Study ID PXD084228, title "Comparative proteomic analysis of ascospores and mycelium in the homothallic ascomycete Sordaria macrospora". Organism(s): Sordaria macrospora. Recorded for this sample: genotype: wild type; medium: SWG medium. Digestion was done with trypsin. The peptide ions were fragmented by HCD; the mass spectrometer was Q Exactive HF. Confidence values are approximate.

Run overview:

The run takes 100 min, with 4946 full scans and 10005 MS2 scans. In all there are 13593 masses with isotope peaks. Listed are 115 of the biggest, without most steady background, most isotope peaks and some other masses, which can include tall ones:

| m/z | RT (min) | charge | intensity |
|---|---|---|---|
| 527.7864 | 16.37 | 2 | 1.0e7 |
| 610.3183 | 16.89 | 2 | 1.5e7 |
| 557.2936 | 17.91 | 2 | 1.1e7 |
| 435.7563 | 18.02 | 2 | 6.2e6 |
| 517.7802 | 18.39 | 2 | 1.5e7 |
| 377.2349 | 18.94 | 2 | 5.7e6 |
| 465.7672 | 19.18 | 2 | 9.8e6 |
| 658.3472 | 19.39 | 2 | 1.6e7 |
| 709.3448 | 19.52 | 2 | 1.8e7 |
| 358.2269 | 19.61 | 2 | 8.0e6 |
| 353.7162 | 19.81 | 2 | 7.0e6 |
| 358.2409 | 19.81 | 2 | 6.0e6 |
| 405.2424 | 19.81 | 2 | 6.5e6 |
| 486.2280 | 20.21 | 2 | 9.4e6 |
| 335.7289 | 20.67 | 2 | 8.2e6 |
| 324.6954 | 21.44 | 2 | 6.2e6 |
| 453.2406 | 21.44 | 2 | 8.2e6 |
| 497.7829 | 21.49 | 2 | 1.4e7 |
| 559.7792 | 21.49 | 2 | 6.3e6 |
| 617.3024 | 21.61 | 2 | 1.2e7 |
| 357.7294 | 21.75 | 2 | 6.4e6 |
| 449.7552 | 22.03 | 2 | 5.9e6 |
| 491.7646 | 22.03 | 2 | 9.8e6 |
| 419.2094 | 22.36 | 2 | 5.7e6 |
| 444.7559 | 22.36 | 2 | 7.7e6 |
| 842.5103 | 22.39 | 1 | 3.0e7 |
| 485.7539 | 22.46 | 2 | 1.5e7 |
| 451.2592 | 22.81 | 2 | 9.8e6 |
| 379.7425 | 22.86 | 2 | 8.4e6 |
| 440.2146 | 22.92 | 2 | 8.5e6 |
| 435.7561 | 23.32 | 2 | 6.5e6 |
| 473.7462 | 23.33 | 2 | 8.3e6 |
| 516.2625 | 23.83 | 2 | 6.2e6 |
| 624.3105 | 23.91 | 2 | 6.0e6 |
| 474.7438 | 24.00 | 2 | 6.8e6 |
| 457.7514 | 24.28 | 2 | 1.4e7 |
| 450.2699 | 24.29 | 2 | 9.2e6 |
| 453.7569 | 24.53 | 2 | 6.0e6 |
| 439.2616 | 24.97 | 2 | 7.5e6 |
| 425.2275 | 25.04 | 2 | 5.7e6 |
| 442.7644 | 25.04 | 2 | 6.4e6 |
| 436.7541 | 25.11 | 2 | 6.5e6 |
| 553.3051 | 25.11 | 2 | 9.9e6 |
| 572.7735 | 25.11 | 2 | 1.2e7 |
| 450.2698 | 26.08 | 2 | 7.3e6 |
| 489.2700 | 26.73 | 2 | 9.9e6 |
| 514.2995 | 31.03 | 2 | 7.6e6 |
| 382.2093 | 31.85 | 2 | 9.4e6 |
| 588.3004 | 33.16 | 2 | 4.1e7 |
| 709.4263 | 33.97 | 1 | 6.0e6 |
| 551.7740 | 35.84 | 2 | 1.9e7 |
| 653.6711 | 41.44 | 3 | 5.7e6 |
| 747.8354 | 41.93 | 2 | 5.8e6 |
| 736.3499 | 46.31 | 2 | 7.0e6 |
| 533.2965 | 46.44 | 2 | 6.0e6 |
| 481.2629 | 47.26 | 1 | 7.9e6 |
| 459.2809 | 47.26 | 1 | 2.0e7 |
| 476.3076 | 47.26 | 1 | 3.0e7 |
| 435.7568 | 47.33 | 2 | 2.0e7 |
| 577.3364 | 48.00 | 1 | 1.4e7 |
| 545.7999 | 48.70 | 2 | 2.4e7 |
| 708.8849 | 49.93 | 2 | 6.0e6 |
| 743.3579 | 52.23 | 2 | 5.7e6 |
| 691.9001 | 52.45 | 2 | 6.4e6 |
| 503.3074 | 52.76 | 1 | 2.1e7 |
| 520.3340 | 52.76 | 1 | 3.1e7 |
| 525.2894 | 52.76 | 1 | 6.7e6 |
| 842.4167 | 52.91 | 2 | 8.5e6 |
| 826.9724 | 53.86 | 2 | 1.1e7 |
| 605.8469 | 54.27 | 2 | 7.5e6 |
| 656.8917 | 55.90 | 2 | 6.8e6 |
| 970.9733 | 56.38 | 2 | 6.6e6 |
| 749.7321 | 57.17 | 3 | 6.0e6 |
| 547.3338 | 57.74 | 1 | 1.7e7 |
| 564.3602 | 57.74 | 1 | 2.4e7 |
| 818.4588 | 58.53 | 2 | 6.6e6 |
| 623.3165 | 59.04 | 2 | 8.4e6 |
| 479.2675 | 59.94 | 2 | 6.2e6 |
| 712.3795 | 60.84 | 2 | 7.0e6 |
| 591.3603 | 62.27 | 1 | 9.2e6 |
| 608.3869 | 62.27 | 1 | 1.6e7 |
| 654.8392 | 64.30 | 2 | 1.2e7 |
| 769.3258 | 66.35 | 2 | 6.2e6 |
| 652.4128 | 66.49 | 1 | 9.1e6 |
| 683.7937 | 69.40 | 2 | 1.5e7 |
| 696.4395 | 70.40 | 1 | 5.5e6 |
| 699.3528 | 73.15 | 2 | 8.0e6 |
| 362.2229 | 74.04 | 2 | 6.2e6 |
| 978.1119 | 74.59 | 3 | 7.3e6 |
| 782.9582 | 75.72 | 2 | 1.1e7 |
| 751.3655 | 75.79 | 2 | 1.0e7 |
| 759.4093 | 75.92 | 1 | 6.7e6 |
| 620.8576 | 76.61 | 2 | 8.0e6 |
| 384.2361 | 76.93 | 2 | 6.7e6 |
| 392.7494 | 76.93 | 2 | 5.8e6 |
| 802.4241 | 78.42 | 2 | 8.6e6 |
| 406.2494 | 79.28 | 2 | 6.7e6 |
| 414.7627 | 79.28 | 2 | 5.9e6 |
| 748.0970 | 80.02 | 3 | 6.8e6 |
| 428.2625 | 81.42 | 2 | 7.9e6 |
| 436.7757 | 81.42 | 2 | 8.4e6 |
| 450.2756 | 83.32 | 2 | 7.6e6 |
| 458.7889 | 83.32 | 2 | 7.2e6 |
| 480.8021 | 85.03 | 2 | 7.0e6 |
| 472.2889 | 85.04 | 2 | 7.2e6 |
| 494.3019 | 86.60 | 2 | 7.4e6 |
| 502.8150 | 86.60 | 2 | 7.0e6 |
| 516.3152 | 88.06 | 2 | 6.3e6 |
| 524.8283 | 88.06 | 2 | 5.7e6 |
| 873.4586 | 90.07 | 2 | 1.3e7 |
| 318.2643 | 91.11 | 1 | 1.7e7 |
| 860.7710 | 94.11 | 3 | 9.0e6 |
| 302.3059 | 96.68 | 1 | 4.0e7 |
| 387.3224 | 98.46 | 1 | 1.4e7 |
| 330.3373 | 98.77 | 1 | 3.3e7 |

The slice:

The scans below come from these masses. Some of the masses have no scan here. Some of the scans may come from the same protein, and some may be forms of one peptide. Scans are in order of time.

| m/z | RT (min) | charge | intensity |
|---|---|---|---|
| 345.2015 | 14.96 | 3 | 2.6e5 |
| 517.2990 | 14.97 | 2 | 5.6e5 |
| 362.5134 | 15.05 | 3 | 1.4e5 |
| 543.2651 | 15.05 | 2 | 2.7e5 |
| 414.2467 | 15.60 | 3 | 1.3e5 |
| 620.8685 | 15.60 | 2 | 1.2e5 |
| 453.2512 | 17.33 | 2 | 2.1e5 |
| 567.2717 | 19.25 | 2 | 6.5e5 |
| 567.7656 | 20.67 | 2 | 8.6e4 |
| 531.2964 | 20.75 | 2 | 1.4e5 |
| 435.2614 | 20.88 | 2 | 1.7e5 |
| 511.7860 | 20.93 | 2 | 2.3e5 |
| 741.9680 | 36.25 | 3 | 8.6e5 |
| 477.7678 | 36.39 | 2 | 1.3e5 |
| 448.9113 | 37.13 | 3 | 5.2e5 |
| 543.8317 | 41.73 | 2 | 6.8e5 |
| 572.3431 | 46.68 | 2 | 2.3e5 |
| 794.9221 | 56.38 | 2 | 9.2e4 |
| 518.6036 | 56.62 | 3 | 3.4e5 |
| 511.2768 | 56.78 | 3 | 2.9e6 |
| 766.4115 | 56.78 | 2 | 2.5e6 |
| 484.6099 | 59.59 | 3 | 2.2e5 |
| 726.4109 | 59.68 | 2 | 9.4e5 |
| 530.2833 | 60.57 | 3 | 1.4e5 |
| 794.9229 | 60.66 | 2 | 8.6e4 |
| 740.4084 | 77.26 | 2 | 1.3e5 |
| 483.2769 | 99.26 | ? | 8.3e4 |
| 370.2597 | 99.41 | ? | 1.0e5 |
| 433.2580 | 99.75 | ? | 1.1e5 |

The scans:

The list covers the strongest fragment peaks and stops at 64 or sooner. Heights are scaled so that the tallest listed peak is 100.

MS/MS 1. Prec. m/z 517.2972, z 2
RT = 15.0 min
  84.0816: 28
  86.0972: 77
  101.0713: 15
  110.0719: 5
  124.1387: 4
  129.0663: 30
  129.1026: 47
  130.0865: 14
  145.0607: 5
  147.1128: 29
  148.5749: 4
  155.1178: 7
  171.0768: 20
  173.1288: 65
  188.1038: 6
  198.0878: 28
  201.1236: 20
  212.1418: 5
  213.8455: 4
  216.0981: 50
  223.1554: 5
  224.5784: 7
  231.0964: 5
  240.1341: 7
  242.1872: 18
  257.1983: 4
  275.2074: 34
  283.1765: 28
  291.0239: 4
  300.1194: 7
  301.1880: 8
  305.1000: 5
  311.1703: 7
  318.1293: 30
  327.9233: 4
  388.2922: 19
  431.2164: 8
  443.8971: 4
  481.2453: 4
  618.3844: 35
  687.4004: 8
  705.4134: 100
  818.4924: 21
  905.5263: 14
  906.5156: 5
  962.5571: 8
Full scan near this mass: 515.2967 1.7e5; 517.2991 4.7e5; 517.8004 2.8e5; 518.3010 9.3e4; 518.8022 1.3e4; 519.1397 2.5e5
Assignment: AGSLSTEIKK
P(correct): 99%
Fragment matches: 705.4134 y6 | 86.0972 L/I immonium | 173.1288 internal-SL-28 | 216.0981 b3 | 129.1026 y1-18 | 618.3844 y5 | 275.2074 y2 | 318.1293 internal-STE | 129.0663 b2 | 147.1128 y1 | 84.0816 K-17 immonium | 198.0878 b3-18 | 818.4924 y7 | 201.1236 internal-SL | 388.2922 y3 | 242.1872 internal-IK | 101.0713 a2 | 905.5263 y8 | 130.0865 y1-17 | 962.5571 y9 | 687.4004 y6-18 | 431.2164 internal-LSTE | 300.1194 internal-STE-18 | 311.1703 b4-18 | 188.1038 a3 | 145.0607 internal-GS | 231.0964 internal-TE | 257.1983 y2-18

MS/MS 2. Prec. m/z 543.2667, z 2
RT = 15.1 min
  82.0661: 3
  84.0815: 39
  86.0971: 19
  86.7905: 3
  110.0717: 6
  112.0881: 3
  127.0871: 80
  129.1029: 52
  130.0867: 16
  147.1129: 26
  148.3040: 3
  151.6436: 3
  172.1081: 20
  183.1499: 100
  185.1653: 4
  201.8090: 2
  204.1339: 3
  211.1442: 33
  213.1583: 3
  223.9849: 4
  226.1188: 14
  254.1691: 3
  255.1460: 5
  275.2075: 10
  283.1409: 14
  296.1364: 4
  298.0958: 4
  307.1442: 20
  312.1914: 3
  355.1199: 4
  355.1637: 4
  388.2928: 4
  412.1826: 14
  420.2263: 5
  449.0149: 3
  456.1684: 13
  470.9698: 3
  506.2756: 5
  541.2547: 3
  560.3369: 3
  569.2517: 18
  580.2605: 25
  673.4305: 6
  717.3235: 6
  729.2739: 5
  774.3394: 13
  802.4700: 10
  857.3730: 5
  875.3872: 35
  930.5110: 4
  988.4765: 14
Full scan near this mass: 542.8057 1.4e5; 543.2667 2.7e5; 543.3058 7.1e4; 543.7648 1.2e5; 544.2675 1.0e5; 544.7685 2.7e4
Assignment: PLTGHC[+57.0215]LC[+57.0215]K
P(correct): 99%
Fragment matches: 183.1499 a2 | 129.1029 y1-18 | 84.0815 K-17 immonium | 875.3872 y7 | 211.1442 b2 | 147.1129 y1 | 580.2605 y4 | 307.1442 y2 | 86.0971 L/I immonium | 130.0867 y1-17 | 988.4765 y8 | 456.1684 internal-TGHC[+57.0215] | 774.3394 y6 | 717.3235 y5 | 110.0717 H immonium | 506.2756 b5 | 420.2263 y3 | 857.3730 y7-18 | 296.1364 internal-TGH | 298.0958 internal-HC[+57.0215] | 355.1199 internal-GHC[+57.0215] | 312.1914 b3

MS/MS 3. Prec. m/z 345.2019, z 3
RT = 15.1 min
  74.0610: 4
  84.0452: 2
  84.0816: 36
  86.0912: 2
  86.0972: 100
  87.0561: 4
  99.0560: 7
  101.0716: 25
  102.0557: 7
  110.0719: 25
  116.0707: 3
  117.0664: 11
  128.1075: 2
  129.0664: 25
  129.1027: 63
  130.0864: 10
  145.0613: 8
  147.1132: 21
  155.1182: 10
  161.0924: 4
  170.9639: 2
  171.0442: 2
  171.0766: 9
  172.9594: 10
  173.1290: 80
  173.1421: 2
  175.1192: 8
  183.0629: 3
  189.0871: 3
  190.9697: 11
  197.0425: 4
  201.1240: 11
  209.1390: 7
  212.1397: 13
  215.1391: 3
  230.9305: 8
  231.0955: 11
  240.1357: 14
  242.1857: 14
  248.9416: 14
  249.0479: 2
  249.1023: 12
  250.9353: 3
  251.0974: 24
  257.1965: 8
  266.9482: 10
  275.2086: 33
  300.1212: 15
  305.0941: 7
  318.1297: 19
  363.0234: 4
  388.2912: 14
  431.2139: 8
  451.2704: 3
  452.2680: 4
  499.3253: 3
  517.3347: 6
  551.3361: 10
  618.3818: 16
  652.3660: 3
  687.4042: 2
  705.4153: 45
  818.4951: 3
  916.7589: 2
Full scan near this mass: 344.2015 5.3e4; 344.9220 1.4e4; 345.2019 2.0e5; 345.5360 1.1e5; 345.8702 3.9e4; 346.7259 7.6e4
The same neutral mass as scan 1, at another charge and at about the same time. The peaks in common include scan 1's b2, y1, y2, y3, y5, y6 and y7.
Assignment: AGSLSTEIKK
P(correct): 99%
Fragment matches: 86.0972 L/I immonium | 129.1027 y1-18 | 705.4153 y6 | 84.0816 K-17 immonium | 275.2086 y2 | 129.0664 b2 | 101.0716 a2 | 147.1132 y1 | 318.1297 internal-STE | 618.3818 y5 | 300.1212 internal-STE-18 | 388.2912 y3 | 130.0864 y1-17 | 257.1965 y2-18 | 431.2139 internal-LSTE | 102.0557 E immonium | 517.3347 y4 | 74.0610 y1(2+) | 818.4951 y7 | 499.3253 y4-18 | 687.4042 y6-18 | 84.0452 E-18 immonium

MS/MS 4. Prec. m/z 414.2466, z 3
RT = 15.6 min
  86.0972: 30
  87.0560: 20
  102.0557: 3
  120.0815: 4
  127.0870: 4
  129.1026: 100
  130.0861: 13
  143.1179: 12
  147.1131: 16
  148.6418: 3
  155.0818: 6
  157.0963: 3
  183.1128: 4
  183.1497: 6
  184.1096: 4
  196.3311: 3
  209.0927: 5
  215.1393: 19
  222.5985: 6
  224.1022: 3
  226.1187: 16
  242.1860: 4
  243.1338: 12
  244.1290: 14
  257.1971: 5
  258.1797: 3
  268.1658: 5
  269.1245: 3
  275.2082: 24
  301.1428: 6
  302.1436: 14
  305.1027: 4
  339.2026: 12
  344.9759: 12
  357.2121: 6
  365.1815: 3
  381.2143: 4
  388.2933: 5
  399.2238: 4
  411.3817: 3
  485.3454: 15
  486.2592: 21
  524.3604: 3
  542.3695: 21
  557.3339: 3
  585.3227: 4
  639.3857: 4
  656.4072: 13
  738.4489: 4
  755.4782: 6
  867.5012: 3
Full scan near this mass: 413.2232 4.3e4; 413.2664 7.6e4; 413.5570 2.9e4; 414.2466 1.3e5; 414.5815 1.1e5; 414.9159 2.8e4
Assignment: DKLEVNGPIKK
P(correct): 99%
Fragment matches: 129.1026 y1-18 | 86.0972 L/I immonium | 275.2082 y2 | 486.2592 b4 | 542.3695 y5 | 87.0560 N immonium | 215.1393 internal-LE-28 | 226.1187 b2-18 | 147.1131 y1 | 485.3454 y4 | 244.1290 b2 | 656.4072 y6 | 130.0861 y1-17 | 243.1338 internal-LE | 339.2026 b3-18 | 357.2121 b3 | 155.0818 internal-GP | 755.4782 y7 | 268.1658 internal-GPI | 257.1971 y2-18 | 388.2933 y3 | 127.0870 internal-GP-28 | 639.3857 y6-17 | 585.3227 b5 | 242.1860 internal-KL | 738.4489 y7-17 | 258.1797 y2-17 | 557.3339 a5 | 102.0557 E immonium | 269.1245 internal-NGP | 867.5012 y8-17

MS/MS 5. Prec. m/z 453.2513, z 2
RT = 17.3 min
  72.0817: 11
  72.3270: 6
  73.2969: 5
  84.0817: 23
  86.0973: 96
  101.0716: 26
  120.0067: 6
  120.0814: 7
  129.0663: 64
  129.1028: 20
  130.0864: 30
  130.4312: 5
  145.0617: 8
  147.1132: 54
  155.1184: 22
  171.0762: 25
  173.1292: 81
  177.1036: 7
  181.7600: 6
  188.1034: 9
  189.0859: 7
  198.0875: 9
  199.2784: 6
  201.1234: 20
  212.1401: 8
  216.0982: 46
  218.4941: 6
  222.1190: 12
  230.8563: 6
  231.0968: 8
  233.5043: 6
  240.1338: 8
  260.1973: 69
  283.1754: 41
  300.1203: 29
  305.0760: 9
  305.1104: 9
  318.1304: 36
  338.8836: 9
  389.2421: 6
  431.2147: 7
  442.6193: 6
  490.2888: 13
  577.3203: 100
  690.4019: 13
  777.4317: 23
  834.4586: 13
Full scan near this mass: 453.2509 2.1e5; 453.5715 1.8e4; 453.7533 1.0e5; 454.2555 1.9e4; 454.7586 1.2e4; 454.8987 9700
Against scan 1, the neutral mass is about 128.09 Da lighter. Shared peaks include that scan's b2, b3 and y1. Shifted by that mass: that scan's y3 to 260.1973 (y2 here), y5 to 490.2888 (y4 here), y6 to 577.3203 (y5 here), y7 to 690.4019 (y6 here), y8 to 777.4317 (y7 here).
Assignment: AGSLSTEIK
P(correct): 99%
Fragment matches: 577.3203 y5 | 86.0973 L/I immonium | 173.1292 internal-SL-28 | 260.1973 y2 | 129.0663 b2 | 147.1132 y1 | 216.0982 b3 | 318.1304 internal-STE | 130.0864 y1-17 | 300.1203 internal-STE-18 | 101.0716 a2 | 171.0762 internal-ST-18 | 84.0817 K-17 immonium | 777.4317 y7 | 201.1234 internal-SL | 129.1028 y1-18 | 490.2888 y4 | 690.4019 y6 | 834.4586 y8 | 198.0875 b3-18 | 188.1034 a3 | 231.0968 internal-TE | 145.0617 internal-GS | 431.2147 internal-LSTE | 189.0859 internal-ST | 389.2421 y3

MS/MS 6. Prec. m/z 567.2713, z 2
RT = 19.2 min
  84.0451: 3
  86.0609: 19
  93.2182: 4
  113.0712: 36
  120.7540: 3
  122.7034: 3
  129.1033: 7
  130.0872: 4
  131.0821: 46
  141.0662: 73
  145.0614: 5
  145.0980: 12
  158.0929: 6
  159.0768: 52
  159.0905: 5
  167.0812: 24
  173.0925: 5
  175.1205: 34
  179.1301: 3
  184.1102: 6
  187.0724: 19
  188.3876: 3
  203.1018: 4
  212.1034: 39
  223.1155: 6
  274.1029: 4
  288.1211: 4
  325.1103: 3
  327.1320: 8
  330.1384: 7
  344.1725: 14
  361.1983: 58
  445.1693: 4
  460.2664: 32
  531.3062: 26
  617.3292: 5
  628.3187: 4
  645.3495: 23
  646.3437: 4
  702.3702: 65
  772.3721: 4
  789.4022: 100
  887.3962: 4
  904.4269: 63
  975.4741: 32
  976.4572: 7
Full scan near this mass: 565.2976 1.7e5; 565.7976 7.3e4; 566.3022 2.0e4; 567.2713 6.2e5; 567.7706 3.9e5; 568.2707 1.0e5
Assignment: GTADSGNAVWR
P(correct): 99%
Fragment matches: 789.4022 y7 | 141.0662 b2-18 | 702.3702 y6 | 904.4269 y8 | 361.1983 y2 | 159.0768 b2 | 131.0821 a2 | 212.1034 b3-18 | 175.1205 y1 | 460.2664 y3 | 975.4741 y9 | 531.3062 y4 | 645.3495 y5 | 187.0724 internal-AD | 344.1725 y2-17 | 145.0980 internal-TA-28 | 327.1320 b4-18 | 158.0929 y1-17 | 159.0905 W immonium | 173.0925 internal-TA | 145.0614 internal-SG | 288.1211 internal-TAD | 628.3187 y5-17 | 274.1029 internal-ADS | 887.3962 y8-17 | 772.3721 y7-17

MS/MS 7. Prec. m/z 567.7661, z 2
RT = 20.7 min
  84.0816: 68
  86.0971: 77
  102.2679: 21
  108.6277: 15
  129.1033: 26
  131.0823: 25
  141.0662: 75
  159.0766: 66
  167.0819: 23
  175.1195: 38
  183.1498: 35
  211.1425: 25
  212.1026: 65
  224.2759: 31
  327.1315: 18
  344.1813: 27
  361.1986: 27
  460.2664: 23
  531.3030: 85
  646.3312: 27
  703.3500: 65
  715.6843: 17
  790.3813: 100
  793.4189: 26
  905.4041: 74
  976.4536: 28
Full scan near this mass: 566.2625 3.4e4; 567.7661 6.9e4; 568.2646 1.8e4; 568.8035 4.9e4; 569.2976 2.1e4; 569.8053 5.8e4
Relative to scan 6, the neutral mass is about 0.99 Da heavier. Recurring here: scan 6's b2, y1, y2, y3 and y4. Moved by the same mass: that scan's y5 to 646.3312, y6 to 703.3500, y7 to 790.3813, y8 to 905.4041, y9 to 976.4536.
Assignment: GTADSGN[+0.9840]AVWR
P(correct): 99%
Fragment matches: 790.3813 y7 | 531.3030 y4 | 141.0662 b2-18 | 905.4041 y8 | 159.0766 b2 | 703.3500 y6 | 212.1026 b3-18 | 175.1195 y1 | 976.4536 y9 | 646.3312 y5 | 361.1986 y2 | 131.0823 a2 | 460.2664 y3 | 327.1315 b4-18

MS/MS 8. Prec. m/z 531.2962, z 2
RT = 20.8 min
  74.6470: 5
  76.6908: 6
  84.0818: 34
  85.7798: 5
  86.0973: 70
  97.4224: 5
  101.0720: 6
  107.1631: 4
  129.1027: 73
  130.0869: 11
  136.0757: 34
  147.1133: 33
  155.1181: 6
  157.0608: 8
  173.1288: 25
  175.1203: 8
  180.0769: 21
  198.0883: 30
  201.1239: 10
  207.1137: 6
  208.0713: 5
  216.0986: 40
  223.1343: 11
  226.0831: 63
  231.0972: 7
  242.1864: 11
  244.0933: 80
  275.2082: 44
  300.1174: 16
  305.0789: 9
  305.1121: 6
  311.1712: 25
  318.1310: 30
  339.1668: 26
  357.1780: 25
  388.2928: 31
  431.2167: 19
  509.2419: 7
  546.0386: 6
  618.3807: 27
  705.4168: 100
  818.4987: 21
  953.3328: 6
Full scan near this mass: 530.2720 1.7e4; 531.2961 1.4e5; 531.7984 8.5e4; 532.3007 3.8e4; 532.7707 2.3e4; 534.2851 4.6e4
Against scan 3, this peptide measures about 27.99 Da heavier. The peaks in common include that scan's y1, y2, y3, y5, y6 and y7. Moved by the same mass: scan 3's b2 to 157.0608.
Assignment: [+27.9949]-AGSLSTEIKK
P(correct): 90%
Fragment matches: 705.4168 y6 | 244.0933 b3 | 129.1027 y1-18 | 86.0973 L/I immonium | 226.0831 b3-18 | 275.2082 y2 | 216.0986 a3 | 84.0818 K-17 immonium | 147.1133 y1 | 388.2928 y3 | 318.1310 internal-STE | 618.3807 y5 | 339.1668 b4-18 | 173.1288 internal-SL-28 | 357.1780 b4 | 818.4987 y7 | 431.2167 internal-LSTE | 300.1174 internal-STE-18 | 242.1864 internal-IK | 130.0869 y1-17 | 201.1239 internal-SL | 157.0608 b2 | 231.0972 internal-TE

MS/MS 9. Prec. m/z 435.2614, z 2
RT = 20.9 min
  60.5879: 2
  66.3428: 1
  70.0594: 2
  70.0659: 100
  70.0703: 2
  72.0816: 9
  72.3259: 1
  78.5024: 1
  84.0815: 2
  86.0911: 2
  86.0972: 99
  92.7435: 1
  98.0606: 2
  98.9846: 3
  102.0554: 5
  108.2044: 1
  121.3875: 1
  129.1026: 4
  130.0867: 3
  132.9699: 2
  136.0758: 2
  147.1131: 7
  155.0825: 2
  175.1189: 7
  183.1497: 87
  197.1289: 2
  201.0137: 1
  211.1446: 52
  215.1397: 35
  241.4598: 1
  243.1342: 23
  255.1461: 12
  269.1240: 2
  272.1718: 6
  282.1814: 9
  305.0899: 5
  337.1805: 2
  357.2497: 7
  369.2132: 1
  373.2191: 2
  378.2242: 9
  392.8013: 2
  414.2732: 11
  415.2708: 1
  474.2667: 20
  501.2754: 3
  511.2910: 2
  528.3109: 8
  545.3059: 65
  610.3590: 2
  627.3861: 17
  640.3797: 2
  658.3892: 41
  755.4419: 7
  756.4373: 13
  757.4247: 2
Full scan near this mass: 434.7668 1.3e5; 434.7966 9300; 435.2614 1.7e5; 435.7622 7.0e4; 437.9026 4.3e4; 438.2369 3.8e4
Assignment: LEVNGPIK
P(correct): 99%
Fragment matches: 70.0659 P immonium | 86.0972 L/I immonium | 183.1497 internal-PI-28 | 211.1446 internal-PI | 215.1397 a2 | 243.1342 b2 | 627.3861 y6 | 756.4373 y7 | 414.2732 y4 | 72.0816 V immonium | 528.3109 y5 | 147.1131 y1 | 357.2497 y3 | 102.0554 E immonium | 129.1026 y1-18 | 130.0867 y1-17 | 84.0815 K-17 immonium | 269.1240 internal-NGP | 155.0825 internal-GP | 511.2910 y5-17 | 610.3590 y6-17

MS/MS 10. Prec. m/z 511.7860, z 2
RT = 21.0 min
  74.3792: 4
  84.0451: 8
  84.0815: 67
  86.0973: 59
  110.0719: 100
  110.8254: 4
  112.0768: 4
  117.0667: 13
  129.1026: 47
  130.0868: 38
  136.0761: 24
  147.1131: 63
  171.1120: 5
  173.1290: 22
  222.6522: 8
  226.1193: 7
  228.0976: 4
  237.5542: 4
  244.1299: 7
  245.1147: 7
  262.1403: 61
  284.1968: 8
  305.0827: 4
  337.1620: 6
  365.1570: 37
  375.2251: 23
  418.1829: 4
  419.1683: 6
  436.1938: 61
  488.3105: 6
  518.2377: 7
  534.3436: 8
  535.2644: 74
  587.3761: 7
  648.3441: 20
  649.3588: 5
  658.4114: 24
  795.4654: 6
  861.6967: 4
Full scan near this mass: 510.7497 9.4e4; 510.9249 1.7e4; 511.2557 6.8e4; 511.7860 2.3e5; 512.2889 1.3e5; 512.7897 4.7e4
Assignment: [+27.9949]-AQHAVILDK
P(correct): 90%
Fragment matches: 110.0719 H immonium | 535.2644 b5 | 84.0815 K-17 immonium | 147.1131 y1 | 436.1938 b4 | 262.1403 y2 | 86.0973 L/I immonium | 129.1026 y1-18 | 130.0868 y1-17 | 365.1570 b3 | 658.4114 y6 | 375.2251 y3 | 648.3441 b6 | 284.1968 internal-AVI | 84.0451 Q-17 immonium | 518.2377 b5-17 | 587.3761 y5 | 245.1147 y2-17 | 244.1299 y2-18 | 419.1683 b4-17 | 795.4654 y7 | 488.3105 y4 | 337.1620 a3 | 171.1120 internal-AV | 228.0976 b2 | 418.1829 b4-18

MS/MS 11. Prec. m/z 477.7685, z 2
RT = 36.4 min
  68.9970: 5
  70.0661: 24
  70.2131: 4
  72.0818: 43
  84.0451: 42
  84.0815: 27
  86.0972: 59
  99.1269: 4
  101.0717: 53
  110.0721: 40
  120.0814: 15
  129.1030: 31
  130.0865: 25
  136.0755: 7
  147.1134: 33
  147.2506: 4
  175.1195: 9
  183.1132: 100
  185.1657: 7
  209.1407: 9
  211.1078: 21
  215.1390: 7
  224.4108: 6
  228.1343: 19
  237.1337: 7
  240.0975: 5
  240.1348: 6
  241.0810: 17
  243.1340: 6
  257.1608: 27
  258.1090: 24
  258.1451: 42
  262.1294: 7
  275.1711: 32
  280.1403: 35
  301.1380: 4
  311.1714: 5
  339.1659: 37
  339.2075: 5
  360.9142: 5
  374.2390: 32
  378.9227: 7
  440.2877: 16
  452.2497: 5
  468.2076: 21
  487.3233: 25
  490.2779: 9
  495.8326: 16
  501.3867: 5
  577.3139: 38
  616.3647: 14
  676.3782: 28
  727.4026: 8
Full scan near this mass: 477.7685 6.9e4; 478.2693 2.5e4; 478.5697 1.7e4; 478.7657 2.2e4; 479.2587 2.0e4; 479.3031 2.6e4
Assignment: [-17.0265]-QVQELVQK
P(correct): 99%
Fragment matches: 183.1132 a2 | 86.0972 L/I immonium | 101.0717 Q immonium | 72.0818 V immonium | 258.1451 y2-17 | 84.0451 a1 | 339.1659 b3 | 147.1134 y1 | 275.1711 y2 | 374.2390 y3 | 129.1030 y1-18 | 257.1608 y2-18 | 84.0815 K-17 immonium | 130.0865 y1-17 | 487.3233 y4 | 258.1090 internal-QE | 211.1078 b2 | 468.2076 b4 | 228.1343 internal-VQ | 616.3647 y5 | 727.4026 y6-17 | 215.1390 internal-EL-28 | 243.1340 internal-EL | 311.1714 a3 | 240.0975 internal-QE-18

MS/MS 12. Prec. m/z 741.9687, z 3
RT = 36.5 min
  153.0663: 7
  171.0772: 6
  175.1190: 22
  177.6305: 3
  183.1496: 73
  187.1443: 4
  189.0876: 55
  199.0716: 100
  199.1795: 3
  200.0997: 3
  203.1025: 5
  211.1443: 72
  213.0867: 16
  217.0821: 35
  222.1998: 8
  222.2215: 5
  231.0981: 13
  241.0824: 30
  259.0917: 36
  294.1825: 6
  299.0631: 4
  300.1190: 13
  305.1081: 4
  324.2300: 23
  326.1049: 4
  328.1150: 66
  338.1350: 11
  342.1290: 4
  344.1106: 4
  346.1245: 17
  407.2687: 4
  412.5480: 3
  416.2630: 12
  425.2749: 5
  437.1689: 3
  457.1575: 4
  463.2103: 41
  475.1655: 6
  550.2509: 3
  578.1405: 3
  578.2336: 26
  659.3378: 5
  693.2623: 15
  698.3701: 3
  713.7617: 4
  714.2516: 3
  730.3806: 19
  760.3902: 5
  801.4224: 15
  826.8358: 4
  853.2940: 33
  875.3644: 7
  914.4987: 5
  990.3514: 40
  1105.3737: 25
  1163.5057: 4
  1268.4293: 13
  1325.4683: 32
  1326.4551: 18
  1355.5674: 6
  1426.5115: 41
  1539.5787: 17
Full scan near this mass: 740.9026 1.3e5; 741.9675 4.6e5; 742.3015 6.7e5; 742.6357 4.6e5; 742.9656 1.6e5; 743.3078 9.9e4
Assignment: DTEEPLLTGYDHC[+57.0215]DDC[+57.0215]QR
P(correct): 99%
Fragment matches: 199.0716 b2-18 | 183.1496 internal-PL-28 | 211.1443 internal-PL | 328.1150 b3-18 | 189.0876 a2 | 1426.5115 y11 | 463.2103 y3 | 990.3514 y7 | 259.0917 internal-EE | 217.0821 b2 | 853.2940 y6 | 1325.4683 y10 | 241.0824 internal-EE-18 | 578.2336 y4 | 1105.3737 y8 | 324.2300 internal-PLL | 175.1190 y1 | 346.1245 b3 | 1539.5787 y12 | 213.0867 internal-TE-18 | 693.2623 y5 | 231.0981 internal-TE | 1268.4293 y9 | 338.1350 y5-18(2+) | 875.3644 y14(2+) | 475.1655 b4 | 203.1025 internal-TE-28 | 425.2749 internal-PLLT | 457.1575 b4-18 | 713.7617 y11(2+) | 826.8358 y13(2+) | 437.1689 internal-TGYD

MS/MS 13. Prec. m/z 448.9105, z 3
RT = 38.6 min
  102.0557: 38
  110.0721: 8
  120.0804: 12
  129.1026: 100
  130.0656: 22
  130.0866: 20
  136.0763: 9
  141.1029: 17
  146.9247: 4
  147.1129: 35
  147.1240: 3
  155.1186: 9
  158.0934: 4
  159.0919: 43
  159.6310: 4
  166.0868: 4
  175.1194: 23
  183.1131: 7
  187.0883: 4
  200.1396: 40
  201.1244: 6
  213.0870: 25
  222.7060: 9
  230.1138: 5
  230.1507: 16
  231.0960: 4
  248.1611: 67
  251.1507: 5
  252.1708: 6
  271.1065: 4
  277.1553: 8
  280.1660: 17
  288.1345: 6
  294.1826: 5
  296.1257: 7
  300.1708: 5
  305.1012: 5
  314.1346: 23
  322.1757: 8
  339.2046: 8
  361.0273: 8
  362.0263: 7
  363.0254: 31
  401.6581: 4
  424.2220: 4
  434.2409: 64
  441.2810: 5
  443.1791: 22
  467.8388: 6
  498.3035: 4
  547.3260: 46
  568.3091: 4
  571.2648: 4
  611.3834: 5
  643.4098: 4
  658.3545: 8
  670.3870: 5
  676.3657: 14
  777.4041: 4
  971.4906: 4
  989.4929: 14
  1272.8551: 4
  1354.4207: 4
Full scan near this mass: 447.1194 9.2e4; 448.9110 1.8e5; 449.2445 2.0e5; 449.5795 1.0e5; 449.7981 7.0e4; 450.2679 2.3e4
Assignment: NLKPDTEIWTK
P(correct): 99%
Fragment matches: 129.1026 y1-18 | 248.1611 y2 | 434.2409 y3 | 547.3260 y4 | 159.0919 W immonium | 200.1396 a2 | 102.0557 E immonium | 147.1129 y1 | 213.0870 internal-PD | 314.1346 internal-PDT | 443.1791 internal-PDTE | 130.0866 y1-17 | 230.1507 y2-18 | 989.4929 y8 | 676.3657 y5 | 339.2046 b3-17 | 658.3545 y5-18 | 296.1257 internal-PDT-18 | 288.1345 internal-WT | 300.1708 internal-IW | 568.3091 b5 | 231.0960 internal-TE | 971.4906 y8-18

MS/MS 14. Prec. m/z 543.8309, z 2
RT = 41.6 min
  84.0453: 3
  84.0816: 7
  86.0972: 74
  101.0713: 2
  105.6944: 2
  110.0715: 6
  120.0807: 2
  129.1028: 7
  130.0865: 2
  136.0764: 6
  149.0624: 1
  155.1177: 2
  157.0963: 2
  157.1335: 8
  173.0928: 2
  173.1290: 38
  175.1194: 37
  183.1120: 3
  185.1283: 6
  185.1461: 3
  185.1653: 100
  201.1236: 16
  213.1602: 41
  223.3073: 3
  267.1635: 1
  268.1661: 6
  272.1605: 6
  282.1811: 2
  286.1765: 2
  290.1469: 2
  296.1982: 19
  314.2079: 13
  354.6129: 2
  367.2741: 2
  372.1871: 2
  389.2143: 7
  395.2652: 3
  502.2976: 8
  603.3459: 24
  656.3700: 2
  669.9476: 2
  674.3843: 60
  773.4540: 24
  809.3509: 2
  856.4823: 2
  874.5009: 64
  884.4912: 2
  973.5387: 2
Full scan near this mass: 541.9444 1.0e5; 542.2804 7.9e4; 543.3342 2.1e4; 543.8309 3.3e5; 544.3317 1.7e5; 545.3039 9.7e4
Assignment: LVTVATLVDR
P(correct): 99%
Fragment matches: 185.1653 a2 | 86.0972 L/I immonium | 874.5009 y8 | 674.3843 y6 | 213.1602 b2 | 173.1290 internal-VT-28 | 175.1194 y1 | 603.3459 y5 | 773.4540 y7 | 296.1982 b3-18 | 201.1236 internal-VT | 314.2079 b3 | 502.2976 y4 | 389.2143 y3 | 272.1605 internal-TVA | 268.1661 internal-ATL-18 | 395.2652 b4-18 | 183.1120 internal-VT-18 | 856.4823 y8-18 | 372.1871 y3-17 | 656.3700 y6-18 | 290.1469 y2 | 286.1765 internal-ATL | 173.0928 internal-AT

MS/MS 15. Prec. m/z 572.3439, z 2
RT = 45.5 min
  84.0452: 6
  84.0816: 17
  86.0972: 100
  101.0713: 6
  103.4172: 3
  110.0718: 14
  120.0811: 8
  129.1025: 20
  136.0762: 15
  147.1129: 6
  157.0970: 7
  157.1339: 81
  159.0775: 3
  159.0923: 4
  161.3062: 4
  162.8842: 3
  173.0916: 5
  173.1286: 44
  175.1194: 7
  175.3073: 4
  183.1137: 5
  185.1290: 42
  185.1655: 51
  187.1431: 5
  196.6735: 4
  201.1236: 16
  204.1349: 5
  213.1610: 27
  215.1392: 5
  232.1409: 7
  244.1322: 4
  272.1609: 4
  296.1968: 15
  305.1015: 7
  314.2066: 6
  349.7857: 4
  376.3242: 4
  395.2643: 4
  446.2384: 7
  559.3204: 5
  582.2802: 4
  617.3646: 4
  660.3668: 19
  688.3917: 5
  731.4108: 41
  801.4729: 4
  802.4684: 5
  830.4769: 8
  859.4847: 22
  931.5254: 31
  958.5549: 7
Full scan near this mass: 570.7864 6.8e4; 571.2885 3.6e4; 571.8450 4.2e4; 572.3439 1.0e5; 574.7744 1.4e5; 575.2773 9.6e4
Relative to scan 14, the neutral mass is about 57.03 Da heavier. The peaks in common include scan 14's b2, b3 and y1. Moved by the same mass: scan 14's y3 to 446.2384, y4 to 559.3204, y5 to 660.3668, y6 to 731.4108, y7 to 830.4769.
Assignment: LVTVATLVD[+57.0215]R
P(correct): 70%
Fragment matches: 86.0972 L/I immonium | 185.1655 a2 | 173.1286 internal-VT-28 | 731.4108 y6 | 931.5254 y8 | 213.1610 b2 | 660.3668 y5 | 201.1236 internal-VT | 296.1968 b3-18 | 830.4769 y7 | 175.1194 y1 | 446.2384 y3 | 314.2066 b3 | 183.1137 internal-VT-18 | 559.3204 y4 | 215.1392 internal-TL | 173.0916 internal-AT | 187.1431 internal-TL-28 | 272.1609 internal-TVA | 395.2643 b4-18

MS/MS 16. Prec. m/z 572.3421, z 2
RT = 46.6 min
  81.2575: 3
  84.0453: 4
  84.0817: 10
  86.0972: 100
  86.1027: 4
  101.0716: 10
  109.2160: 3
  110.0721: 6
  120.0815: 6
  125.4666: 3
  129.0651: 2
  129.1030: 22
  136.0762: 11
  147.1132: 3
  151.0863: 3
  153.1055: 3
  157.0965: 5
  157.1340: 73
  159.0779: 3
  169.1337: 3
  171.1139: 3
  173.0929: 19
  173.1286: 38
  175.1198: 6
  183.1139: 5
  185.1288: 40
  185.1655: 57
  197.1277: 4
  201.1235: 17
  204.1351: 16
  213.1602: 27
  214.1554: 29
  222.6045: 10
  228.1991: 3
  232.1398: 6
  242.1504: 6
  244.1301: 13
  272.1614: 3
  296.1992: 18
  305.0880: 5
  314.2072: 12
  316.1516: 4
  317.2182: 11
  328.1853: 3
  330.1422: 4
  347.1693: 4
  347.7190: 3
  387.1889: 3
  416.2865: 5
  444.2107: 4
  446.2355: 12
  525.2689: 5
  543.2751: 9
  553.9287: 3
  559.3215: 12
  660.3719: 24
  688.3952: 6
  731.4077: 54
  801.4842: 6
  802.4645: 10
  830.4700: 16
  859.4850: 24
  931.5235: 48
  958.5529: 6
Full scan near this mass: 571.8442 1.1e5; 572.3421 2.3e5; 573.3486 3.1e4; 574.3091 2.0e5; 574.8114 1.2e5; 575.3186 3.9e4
Relative to scan 14, the neutral mass is about 57.02 Da heavier. Shared peaks include scan 14's b2, b3 and y1. Shifted by that mass: that scan's y2 to 347.1693, y3 to 446.2355, y4 to 559.3215, y5 to 660.3719, y6 to 731.4077.
Assignment: LVTVATLVD[+57.0215]R
P(correct): 75%
Fragment matches: 86.0972 L/I immonium | 185.1655 a2 | 731.4077 y6 | 931.5235 y8 | 173.1286 internal-VT-28 | 213.1602 b2 | 660.3719 y5 | 173.0929 internal-AT | 296.1992 b3-18 | 201.1235 internal-VT | 830.4700 y7 | 446.2355 y3 | 314.2072 b3 | 559.3215 y4 | 175.1198 y1 | 183.1139 internal-VT-18 | 347.1693 y2 | 330.1422 y2-17 | 171.1139 internal-VA | 272.1614 internal-TVA

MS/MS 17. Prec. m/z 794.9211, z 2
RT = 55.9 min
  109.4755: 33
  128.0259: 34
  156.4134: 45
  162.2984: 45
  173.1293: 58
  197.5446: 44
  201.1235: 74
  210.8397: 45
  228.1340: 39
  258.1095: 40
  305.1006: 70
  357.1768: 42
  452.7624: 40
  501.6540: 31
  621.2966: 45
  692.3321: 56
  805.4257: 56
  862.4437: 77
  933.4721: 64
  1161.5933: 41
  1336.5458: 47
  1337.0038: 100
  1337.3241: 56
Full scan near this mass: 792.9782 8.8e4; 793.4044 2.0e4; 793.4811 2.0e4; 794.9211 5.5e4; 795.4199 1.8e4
Assignment: SIVQEVAGLAPYE[+57.0215]R
P(correct): 70%
Fragment matches: 862.4437 y7 | 201.1235 b2 | 933.4721 y8 | 173.1293 a2 | 692.3321 y5 | 805.4257 y6 | 621.2966 y4 | 357.1768 internal-VQE | 1161.5933 y10 | 228.1340 internal-VAG

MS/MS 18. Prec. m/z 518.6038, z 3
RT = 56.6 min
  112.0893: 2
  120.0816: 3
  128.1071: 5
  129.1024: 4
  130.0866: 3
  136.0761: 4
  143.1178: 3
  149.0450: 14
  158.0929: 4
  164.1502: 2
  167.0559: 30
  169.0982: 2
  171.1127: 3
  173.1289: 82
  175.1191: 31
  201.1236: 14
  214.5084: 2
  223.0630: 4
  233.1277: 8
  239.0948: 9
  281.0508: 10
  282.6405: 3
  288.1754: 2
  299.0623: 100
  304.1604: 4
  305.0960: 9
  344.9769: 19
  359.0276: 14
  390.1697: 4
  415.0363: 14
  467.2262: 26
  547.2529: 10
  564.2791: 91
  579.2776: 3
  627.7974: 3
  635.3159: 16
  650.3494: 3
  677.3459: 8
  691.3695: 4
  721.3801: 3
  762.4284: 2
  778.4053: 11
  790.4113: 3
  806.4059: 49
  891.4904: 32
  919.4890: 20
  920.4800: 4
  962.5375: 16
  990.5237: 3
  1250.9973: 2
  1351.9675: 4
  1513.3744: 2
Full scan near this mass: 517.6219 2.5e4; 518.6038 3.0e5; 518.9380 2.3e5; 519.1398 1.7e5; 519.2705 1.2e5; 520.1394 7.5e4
Assignment: SIVQEVAGLAPYER with a sodium ion in place of a proton (+21.982 Da); the site is not settled
P(correct): 90%
Fragment matches: 564.2791 y4 | 173.1289 a2 | 806.4059 b8 | 891.4904 a9 | 175.1191 y1 | 467.2262 y3 | 919.4890 b9 | 635.3159 y5 | 201.1236 b2 | 778.4053 a8 | 547.2529 y4-17 | 677.3459 y12(2+) | 136.0761 Y immonium | 390.1697 internal-PYE | 304.1604 y2 | 158.0929 y1-17 | 143.1178 internal-VA-28 | 990.5237 b10 | 579.2776 b5 | 171.1127 internal-VA | 282.6405 y4(2+) | 169.0982 internal-AP

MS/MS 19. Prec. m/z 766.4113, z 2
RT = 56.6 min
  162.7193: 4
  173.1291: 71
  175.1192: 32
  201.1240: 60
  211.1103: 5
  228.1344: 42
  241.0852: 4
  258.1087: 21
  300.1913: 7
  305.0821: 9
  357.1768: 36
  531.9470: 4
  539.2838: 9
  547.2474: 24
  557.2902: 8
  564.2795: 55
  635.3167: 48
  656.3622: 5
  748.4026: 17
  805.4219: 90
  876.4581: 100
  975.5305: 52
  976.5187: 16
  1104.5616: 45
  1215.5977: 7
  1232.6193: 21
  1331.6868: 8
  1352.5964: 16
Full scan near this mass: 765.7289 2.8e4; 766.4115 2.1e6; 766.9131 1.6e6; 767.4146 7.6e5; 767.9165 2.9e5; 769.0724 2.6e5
Relative to scan 18, the neutral mass is about 21.98 Da lighter. The peaks in common include that scan's b2, y1, y4 and y5. Moved by the same mass: scan 18's b5 to 557.2902.
Assignment: SIVQEVAGLAPYER
P(correct): 99%
Fragment matches: 876.4581 y8 | 805.4219 y7 | 173.1291 a2 | 201.1240 b2 | 564.2795 y4 | 975.5305 y9 | 635.3167 y5 | 1104.5616 y10 | 228.1344 internal-VQ | 357.1768 internal-VQE | 175.1192 y1 | 547.2474 y4-17 | 1232.6193 y11 | 258.1087 internal-QE | 748.4026 y6 | 539.2838 b5-18 | 557.2902 b5 | 1331.6868 y12 | 1215.5977 y11-17 | 300.1913 b3 | 656.3622 b6

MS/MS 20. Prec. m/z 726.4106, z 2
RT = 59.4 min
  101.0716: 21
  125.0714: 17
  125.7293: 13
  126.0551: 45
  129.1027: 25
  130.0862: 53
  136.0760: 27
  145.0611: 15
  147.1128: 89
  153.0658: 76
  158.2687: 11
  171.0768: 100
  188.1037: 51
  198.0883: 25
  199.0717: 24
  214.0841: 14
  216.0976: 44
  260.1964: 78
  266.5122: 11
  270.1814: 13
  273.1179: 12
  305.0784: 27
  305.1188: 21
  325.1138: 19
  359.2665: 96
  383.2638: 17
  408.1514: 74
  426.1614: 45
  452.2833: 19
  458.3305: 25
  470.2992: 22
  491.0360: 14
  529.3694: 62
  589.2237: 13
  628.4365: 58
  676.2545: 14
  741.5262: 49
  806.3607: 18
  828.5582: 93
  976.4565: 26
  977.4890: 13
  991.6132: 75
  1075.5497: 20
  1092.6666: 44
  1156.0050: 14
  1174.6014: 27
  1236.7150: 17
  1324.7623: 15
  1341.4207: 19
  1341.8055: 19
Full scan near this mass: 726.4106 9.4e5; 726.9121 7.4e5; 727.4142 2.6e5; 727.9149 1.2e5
Assignment: QSGSTYSLVAVVLK
P(correct): 99%
Fragment matches: 359.2665 y3 | 828.5582 y8 | 147.1128 y1 | 260.1964 y2 | 991.6132 y9 | 529.3694 y5 | 628.4365 y6 | 130.0862 y1-17 | 188.1037 a2 | 741.5262 y7 | 1092.6666 y10 | 216.0976 b2 | 136.0760 Y immonium | 1174.6014 b12-18 | 976.4565 b10-18 | 458.3305 y4 | 198.0883 b2-18 | 129.1027 y1-18 | 199.0717 b2-17 | 101.0716 a1 | 1075.5497 b11-18 | 806.3607 b8-18 | 383.2638 internal-LVAV | 1236.7150 y12 | 145.0611 internal-SG | 270.1814 internal-VAV | 273.1179 b3

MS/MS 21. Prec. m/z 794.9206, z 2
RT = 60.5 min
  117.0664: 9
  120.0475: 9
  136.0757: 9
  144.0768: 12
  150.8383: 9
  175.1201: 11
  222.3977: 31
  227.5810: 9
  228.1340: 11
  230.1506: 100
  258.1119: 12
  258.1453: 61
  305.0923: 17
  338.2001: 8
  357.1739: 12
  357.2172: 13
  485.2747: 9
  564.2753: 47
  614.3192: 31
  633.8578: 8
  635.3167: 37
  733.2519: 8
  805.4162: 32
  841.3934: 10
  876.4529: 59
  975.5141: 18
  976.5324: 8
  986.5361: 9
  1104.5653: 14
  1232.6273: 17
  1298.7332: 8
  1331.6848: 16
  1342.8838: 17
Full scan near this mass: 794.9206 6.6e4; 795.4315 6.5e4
Compared with scan 19, this peptide measures about 57.02 Da heavier. Recurring here: scan 19's y4, y5, y7, y8, y9, y10, y11 and y12. Moved by the same mass: scan 19's b2 to 258.1453, b3 to 357.2172, b5 to 614.3192.
Assignment: [+57.0215]-SIVQEVAGLAPYER
P(correct): 70%
Fragment matches: 230.1506 a2 | 258.1453 b2 | 876.4529 y8 | 564.2753 y4 | 635.3167 y5 | 805.4162 y7 | 614.3192 b5 | 975.5141 y9 | 1232.6273 y11 | 1331.6848 y12 | 1104.5653 y10 | 357.2172 b3 | 357.1739 internal-VQE | 175.1201 y1 | 228.1340 internal-VQ | 117.0664 a1 | 485.2747 b4 | 136.0757 Y immonium

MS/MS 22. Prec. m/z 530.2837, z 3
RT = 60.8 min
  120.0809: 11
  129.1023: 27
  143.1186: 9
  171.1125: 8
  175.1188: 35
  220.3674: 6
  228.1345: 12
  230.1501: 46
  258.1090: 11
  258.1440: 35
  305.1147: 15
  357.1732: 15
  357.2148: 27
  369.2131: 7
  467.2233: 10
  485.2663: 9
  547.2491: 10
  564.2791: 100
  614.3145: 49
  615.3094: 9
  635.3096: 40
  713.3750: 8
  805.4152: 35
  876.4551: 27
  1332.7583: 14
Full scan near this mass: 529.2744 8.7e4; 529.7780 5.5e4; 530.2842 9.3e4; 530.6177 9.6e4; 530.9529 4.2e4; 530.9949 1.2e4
Against scan 19, the neutral mass is about 57.02 Da heavier. Recurring here: that scan's y1, y4, y5, y7 and y8. Moved by the same mass: scan 19's b2 to 258.1440, b3 to 357.2148, b5 to 614.3145, b6 to 713.3750.
Assignment: [+57.0215]-SIVQEVAGLAPYER
P(correct): 75%
Fragment matches: 564.2791 y4 | 614.3145 b5 | 230.1501 a2 | 635.3096 y5 | 805.4152 y7 | 175.1188 y1 | 258.1440 b2 | 876.4551 y8 | 357.2148 b3 | 357.1732 internal-VQE | 228.1345 internal-VQ | 258.1090 internal-QE | 547.2491 y4-17 | 467.2233 y3 | 143.1186 internal-VA-28 | 485.2663 b4 | 171.1125 internal-VA | 713.3750 b6

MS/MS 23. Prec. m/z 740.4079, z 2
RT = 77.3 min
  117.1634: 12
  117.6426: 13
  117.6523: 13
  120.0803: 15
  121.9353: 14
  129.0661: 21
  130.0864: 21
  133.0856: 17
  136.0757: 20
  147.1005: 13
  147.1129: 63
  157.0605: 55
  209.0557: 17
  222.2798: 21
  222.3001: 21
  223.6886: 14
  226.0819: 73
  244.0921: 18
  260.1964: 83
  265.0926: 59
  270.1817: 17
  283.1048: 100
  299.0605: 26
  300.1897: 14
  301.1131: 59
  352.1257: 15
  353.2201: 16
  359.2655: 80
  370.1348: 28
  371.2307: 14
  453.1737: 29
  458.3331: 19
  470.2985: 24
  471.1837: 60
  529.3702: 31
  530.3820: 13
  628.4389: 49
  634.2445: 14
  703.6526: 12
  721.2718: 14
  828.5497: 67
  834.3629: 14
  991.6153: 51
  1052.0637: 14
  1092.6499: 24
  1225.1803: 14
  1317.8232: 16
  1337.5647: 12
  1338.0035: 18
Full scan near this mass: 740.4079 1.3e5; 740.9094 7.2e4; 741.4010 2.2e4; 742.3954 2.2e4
Compared with scan 20, this peptide measures about 27.99 Da heavier. The peaks in common include scan 20's y1, y2, y3, y4, y5, y6, y8 and y9. Moved by the same mass: scan 20's b2 to 244.0921, b3 to 301.1131.
Assignment: [+27.9949]-QSGSTYSLVAVVLK
P(correct): 90%
Fragment matches: 283.1048 b3-18 | 260.1964 y2 | 359.2655 y3 | 226.0819 b2-18 | 828.5497 y8 | 147.1129 y1 | 471.1837 b5-18 | 301.1131 b3 | 157.0605 b1 | 991.6153 y9 | 628.4389 y6 | 529.3702 y5 | 370.1348 b4-18 | 129.0661 a1 | 130.0864 y1-17 | 136.0757 Y immonium | 458.3331 y4 | 244.0921 b2 | 270.1817 internal-VAV | 834.3629 b8-18 | 300.1897 internal-SLV | 634.2445 b6-18 | 371.2307 internal-SLVA | 721.2718 b7-18

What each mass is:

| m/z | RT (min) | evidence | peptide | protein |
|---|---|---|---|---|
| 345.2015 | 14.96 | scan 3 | AGSLSTEIKK | CENP-V/GFA domain-containing protein (A0A8S8ZSD7) |
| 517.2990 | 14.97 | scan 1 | AGSLSTEIKK | CENP-V/GFA domain-containing protein (A0A8S8ZSD7) |
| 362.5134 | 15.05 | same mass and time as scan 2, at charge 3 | PLTGHC[+57.0215]LC[+57.0215]K | CENP-V/GFA domain-containing protein (A0A8S8ZSD7) |
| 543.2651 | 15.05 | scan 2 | PLTGHC[+57.0215]LC[+57.0215]K | CENP-V/GFA domain-containing protein (A0A8S8ZSD7) |
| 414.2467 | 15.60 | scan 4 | DKLEVNGPIKK | CENP-V/GFA domain-containing protein (A0A8S8ZSD7) |
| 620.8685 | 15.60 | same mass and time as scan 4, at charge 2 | DKLEVNGPIKK | CENP-V/GFA domain-containing protein (A0A8S8ZSD7) |
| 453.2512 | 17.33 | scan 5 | AGSLSTEIK | CENP-V/GFA domain-containing protein (A0A8S8ZSD7) |
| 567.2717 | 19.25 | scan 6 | GTADSGNAVWR | CENP-V/GFA domain-containing protein (A0A8S8ZSD7) |
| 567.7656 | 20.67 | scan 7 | GTADSGN[+0.9840]AVWR | CENP-V/GFA domain-containing protein (A0A8S8ZSD7) |
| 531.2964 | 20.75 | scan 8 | [+27.9949]-AGSLSTEIKK | CENP-V/GFA domain-containing protein (A0A8S8ZSD7) |
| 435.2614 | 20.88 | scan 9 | LEVNGPIK | CENP-V/GFA domain-containing protein (A0A8S8ZSD7) |
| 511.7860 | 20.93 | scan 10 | [+27.9949]-AQHAVILDK | 40S ribosomal protein S25 (A0A8S8ZLJ5) |
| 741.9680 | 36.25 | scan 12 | DTEEPLLTGYDHC[+57.0215]DDC[+57.0215]QR | CENP-V/GFA domain-containing protein (A0A8S8ZSD7) |
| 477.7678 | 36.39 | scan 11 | [-17.0265]-QVQELVQK | Complex 1 LYR protein domain-containing protein (A0A8S8ZMB1) |
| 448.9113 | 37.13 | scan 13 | NLKPDTEIWTK | CENP-V/GFA domain-containing protein (A0A8S8ZSD7) |
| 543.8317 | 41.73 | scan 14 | LVTVATLVDR | 40S ribosomal protein S25 (A0A8S8ZLJ5) |
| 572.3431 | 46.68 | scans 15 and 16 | LVTVATLVD[+57.0215]R (uncertain) | 40S ribosomal protein S25 (A0A8S8ZLJ5), if the peptide is right |
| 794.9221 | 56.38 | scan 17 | SIVQEVAGLAPYE[+57.0215]R (uncertain) | 60S ribosomal protein L36 (A0A8S9A4U4), if the peptide is right |
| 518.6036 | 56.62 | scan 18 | SIVQEVAGLAPYER + a sodium ion in place of a proton (+21.982 Da) (site open) | 60S ribosomal protein L36 (A0A8S9A4U4) |
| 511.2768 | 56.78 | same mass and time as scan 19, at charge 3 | SIVQEVAGLAPYER | 60S ribosomal protein L36 (A0A8S9A4U4) |
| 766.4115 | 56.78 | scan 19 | SIVQEVAGLAPYER | 60S ribosomal protein L36 (A0A8S9A4U4) |
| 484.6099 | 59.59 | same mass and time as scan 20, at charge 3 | QSGSTYSLVAVVLK | CENP-V/GFA domain-containing protein (A0A8S8ZSD7) |
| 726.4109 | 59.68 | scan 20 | QSGSTYSLVAVVLK | CENP-V/GFA domain-containing protein (A0A8S8ZSD7) |
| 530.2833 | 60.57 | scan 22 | [+57.0215]-SIVQEVAGLAPYER (uncertain) | 60S ribosomal protein L36 (A0A8S9A4U4), if the peptide is right |
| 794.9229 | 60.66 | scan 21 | [+57.0215]-SIVQEVAGLAPYER (uncertain) | 60S ribosomal protein L36 (A0A8S9A4U4), if the peptide is right |
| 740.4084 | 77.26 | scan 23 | [+27.9949]-QSGSTYSLVAVVLK | CENP-V/GFA domain-containing protein (A0A8S8ZSD7) |
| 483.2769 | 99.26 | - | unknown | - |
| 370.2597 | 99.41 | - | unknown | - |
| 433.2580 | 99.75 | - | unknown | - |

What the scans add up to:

- Scans 1, 2, 3, 4, 5, 6, 7, 8, 9, 12, 13, 20 and 23: 9 peptides of CENP-V/GFA domain-containing protein (SMACR_06573, A0A8S8ZSD7). These scans cover residues 2-10, 18-60, 63-73 and 98-118 of its 137 residues.
- Scans 10 and 14: 2 peptides of 40S ribosomal protein S25 (SMACR_08177, A0A8S8ZLJ5). These scans cover residues 24-32 and 47-56 of its 97 residues. Scans 15 and 16 may belong here too.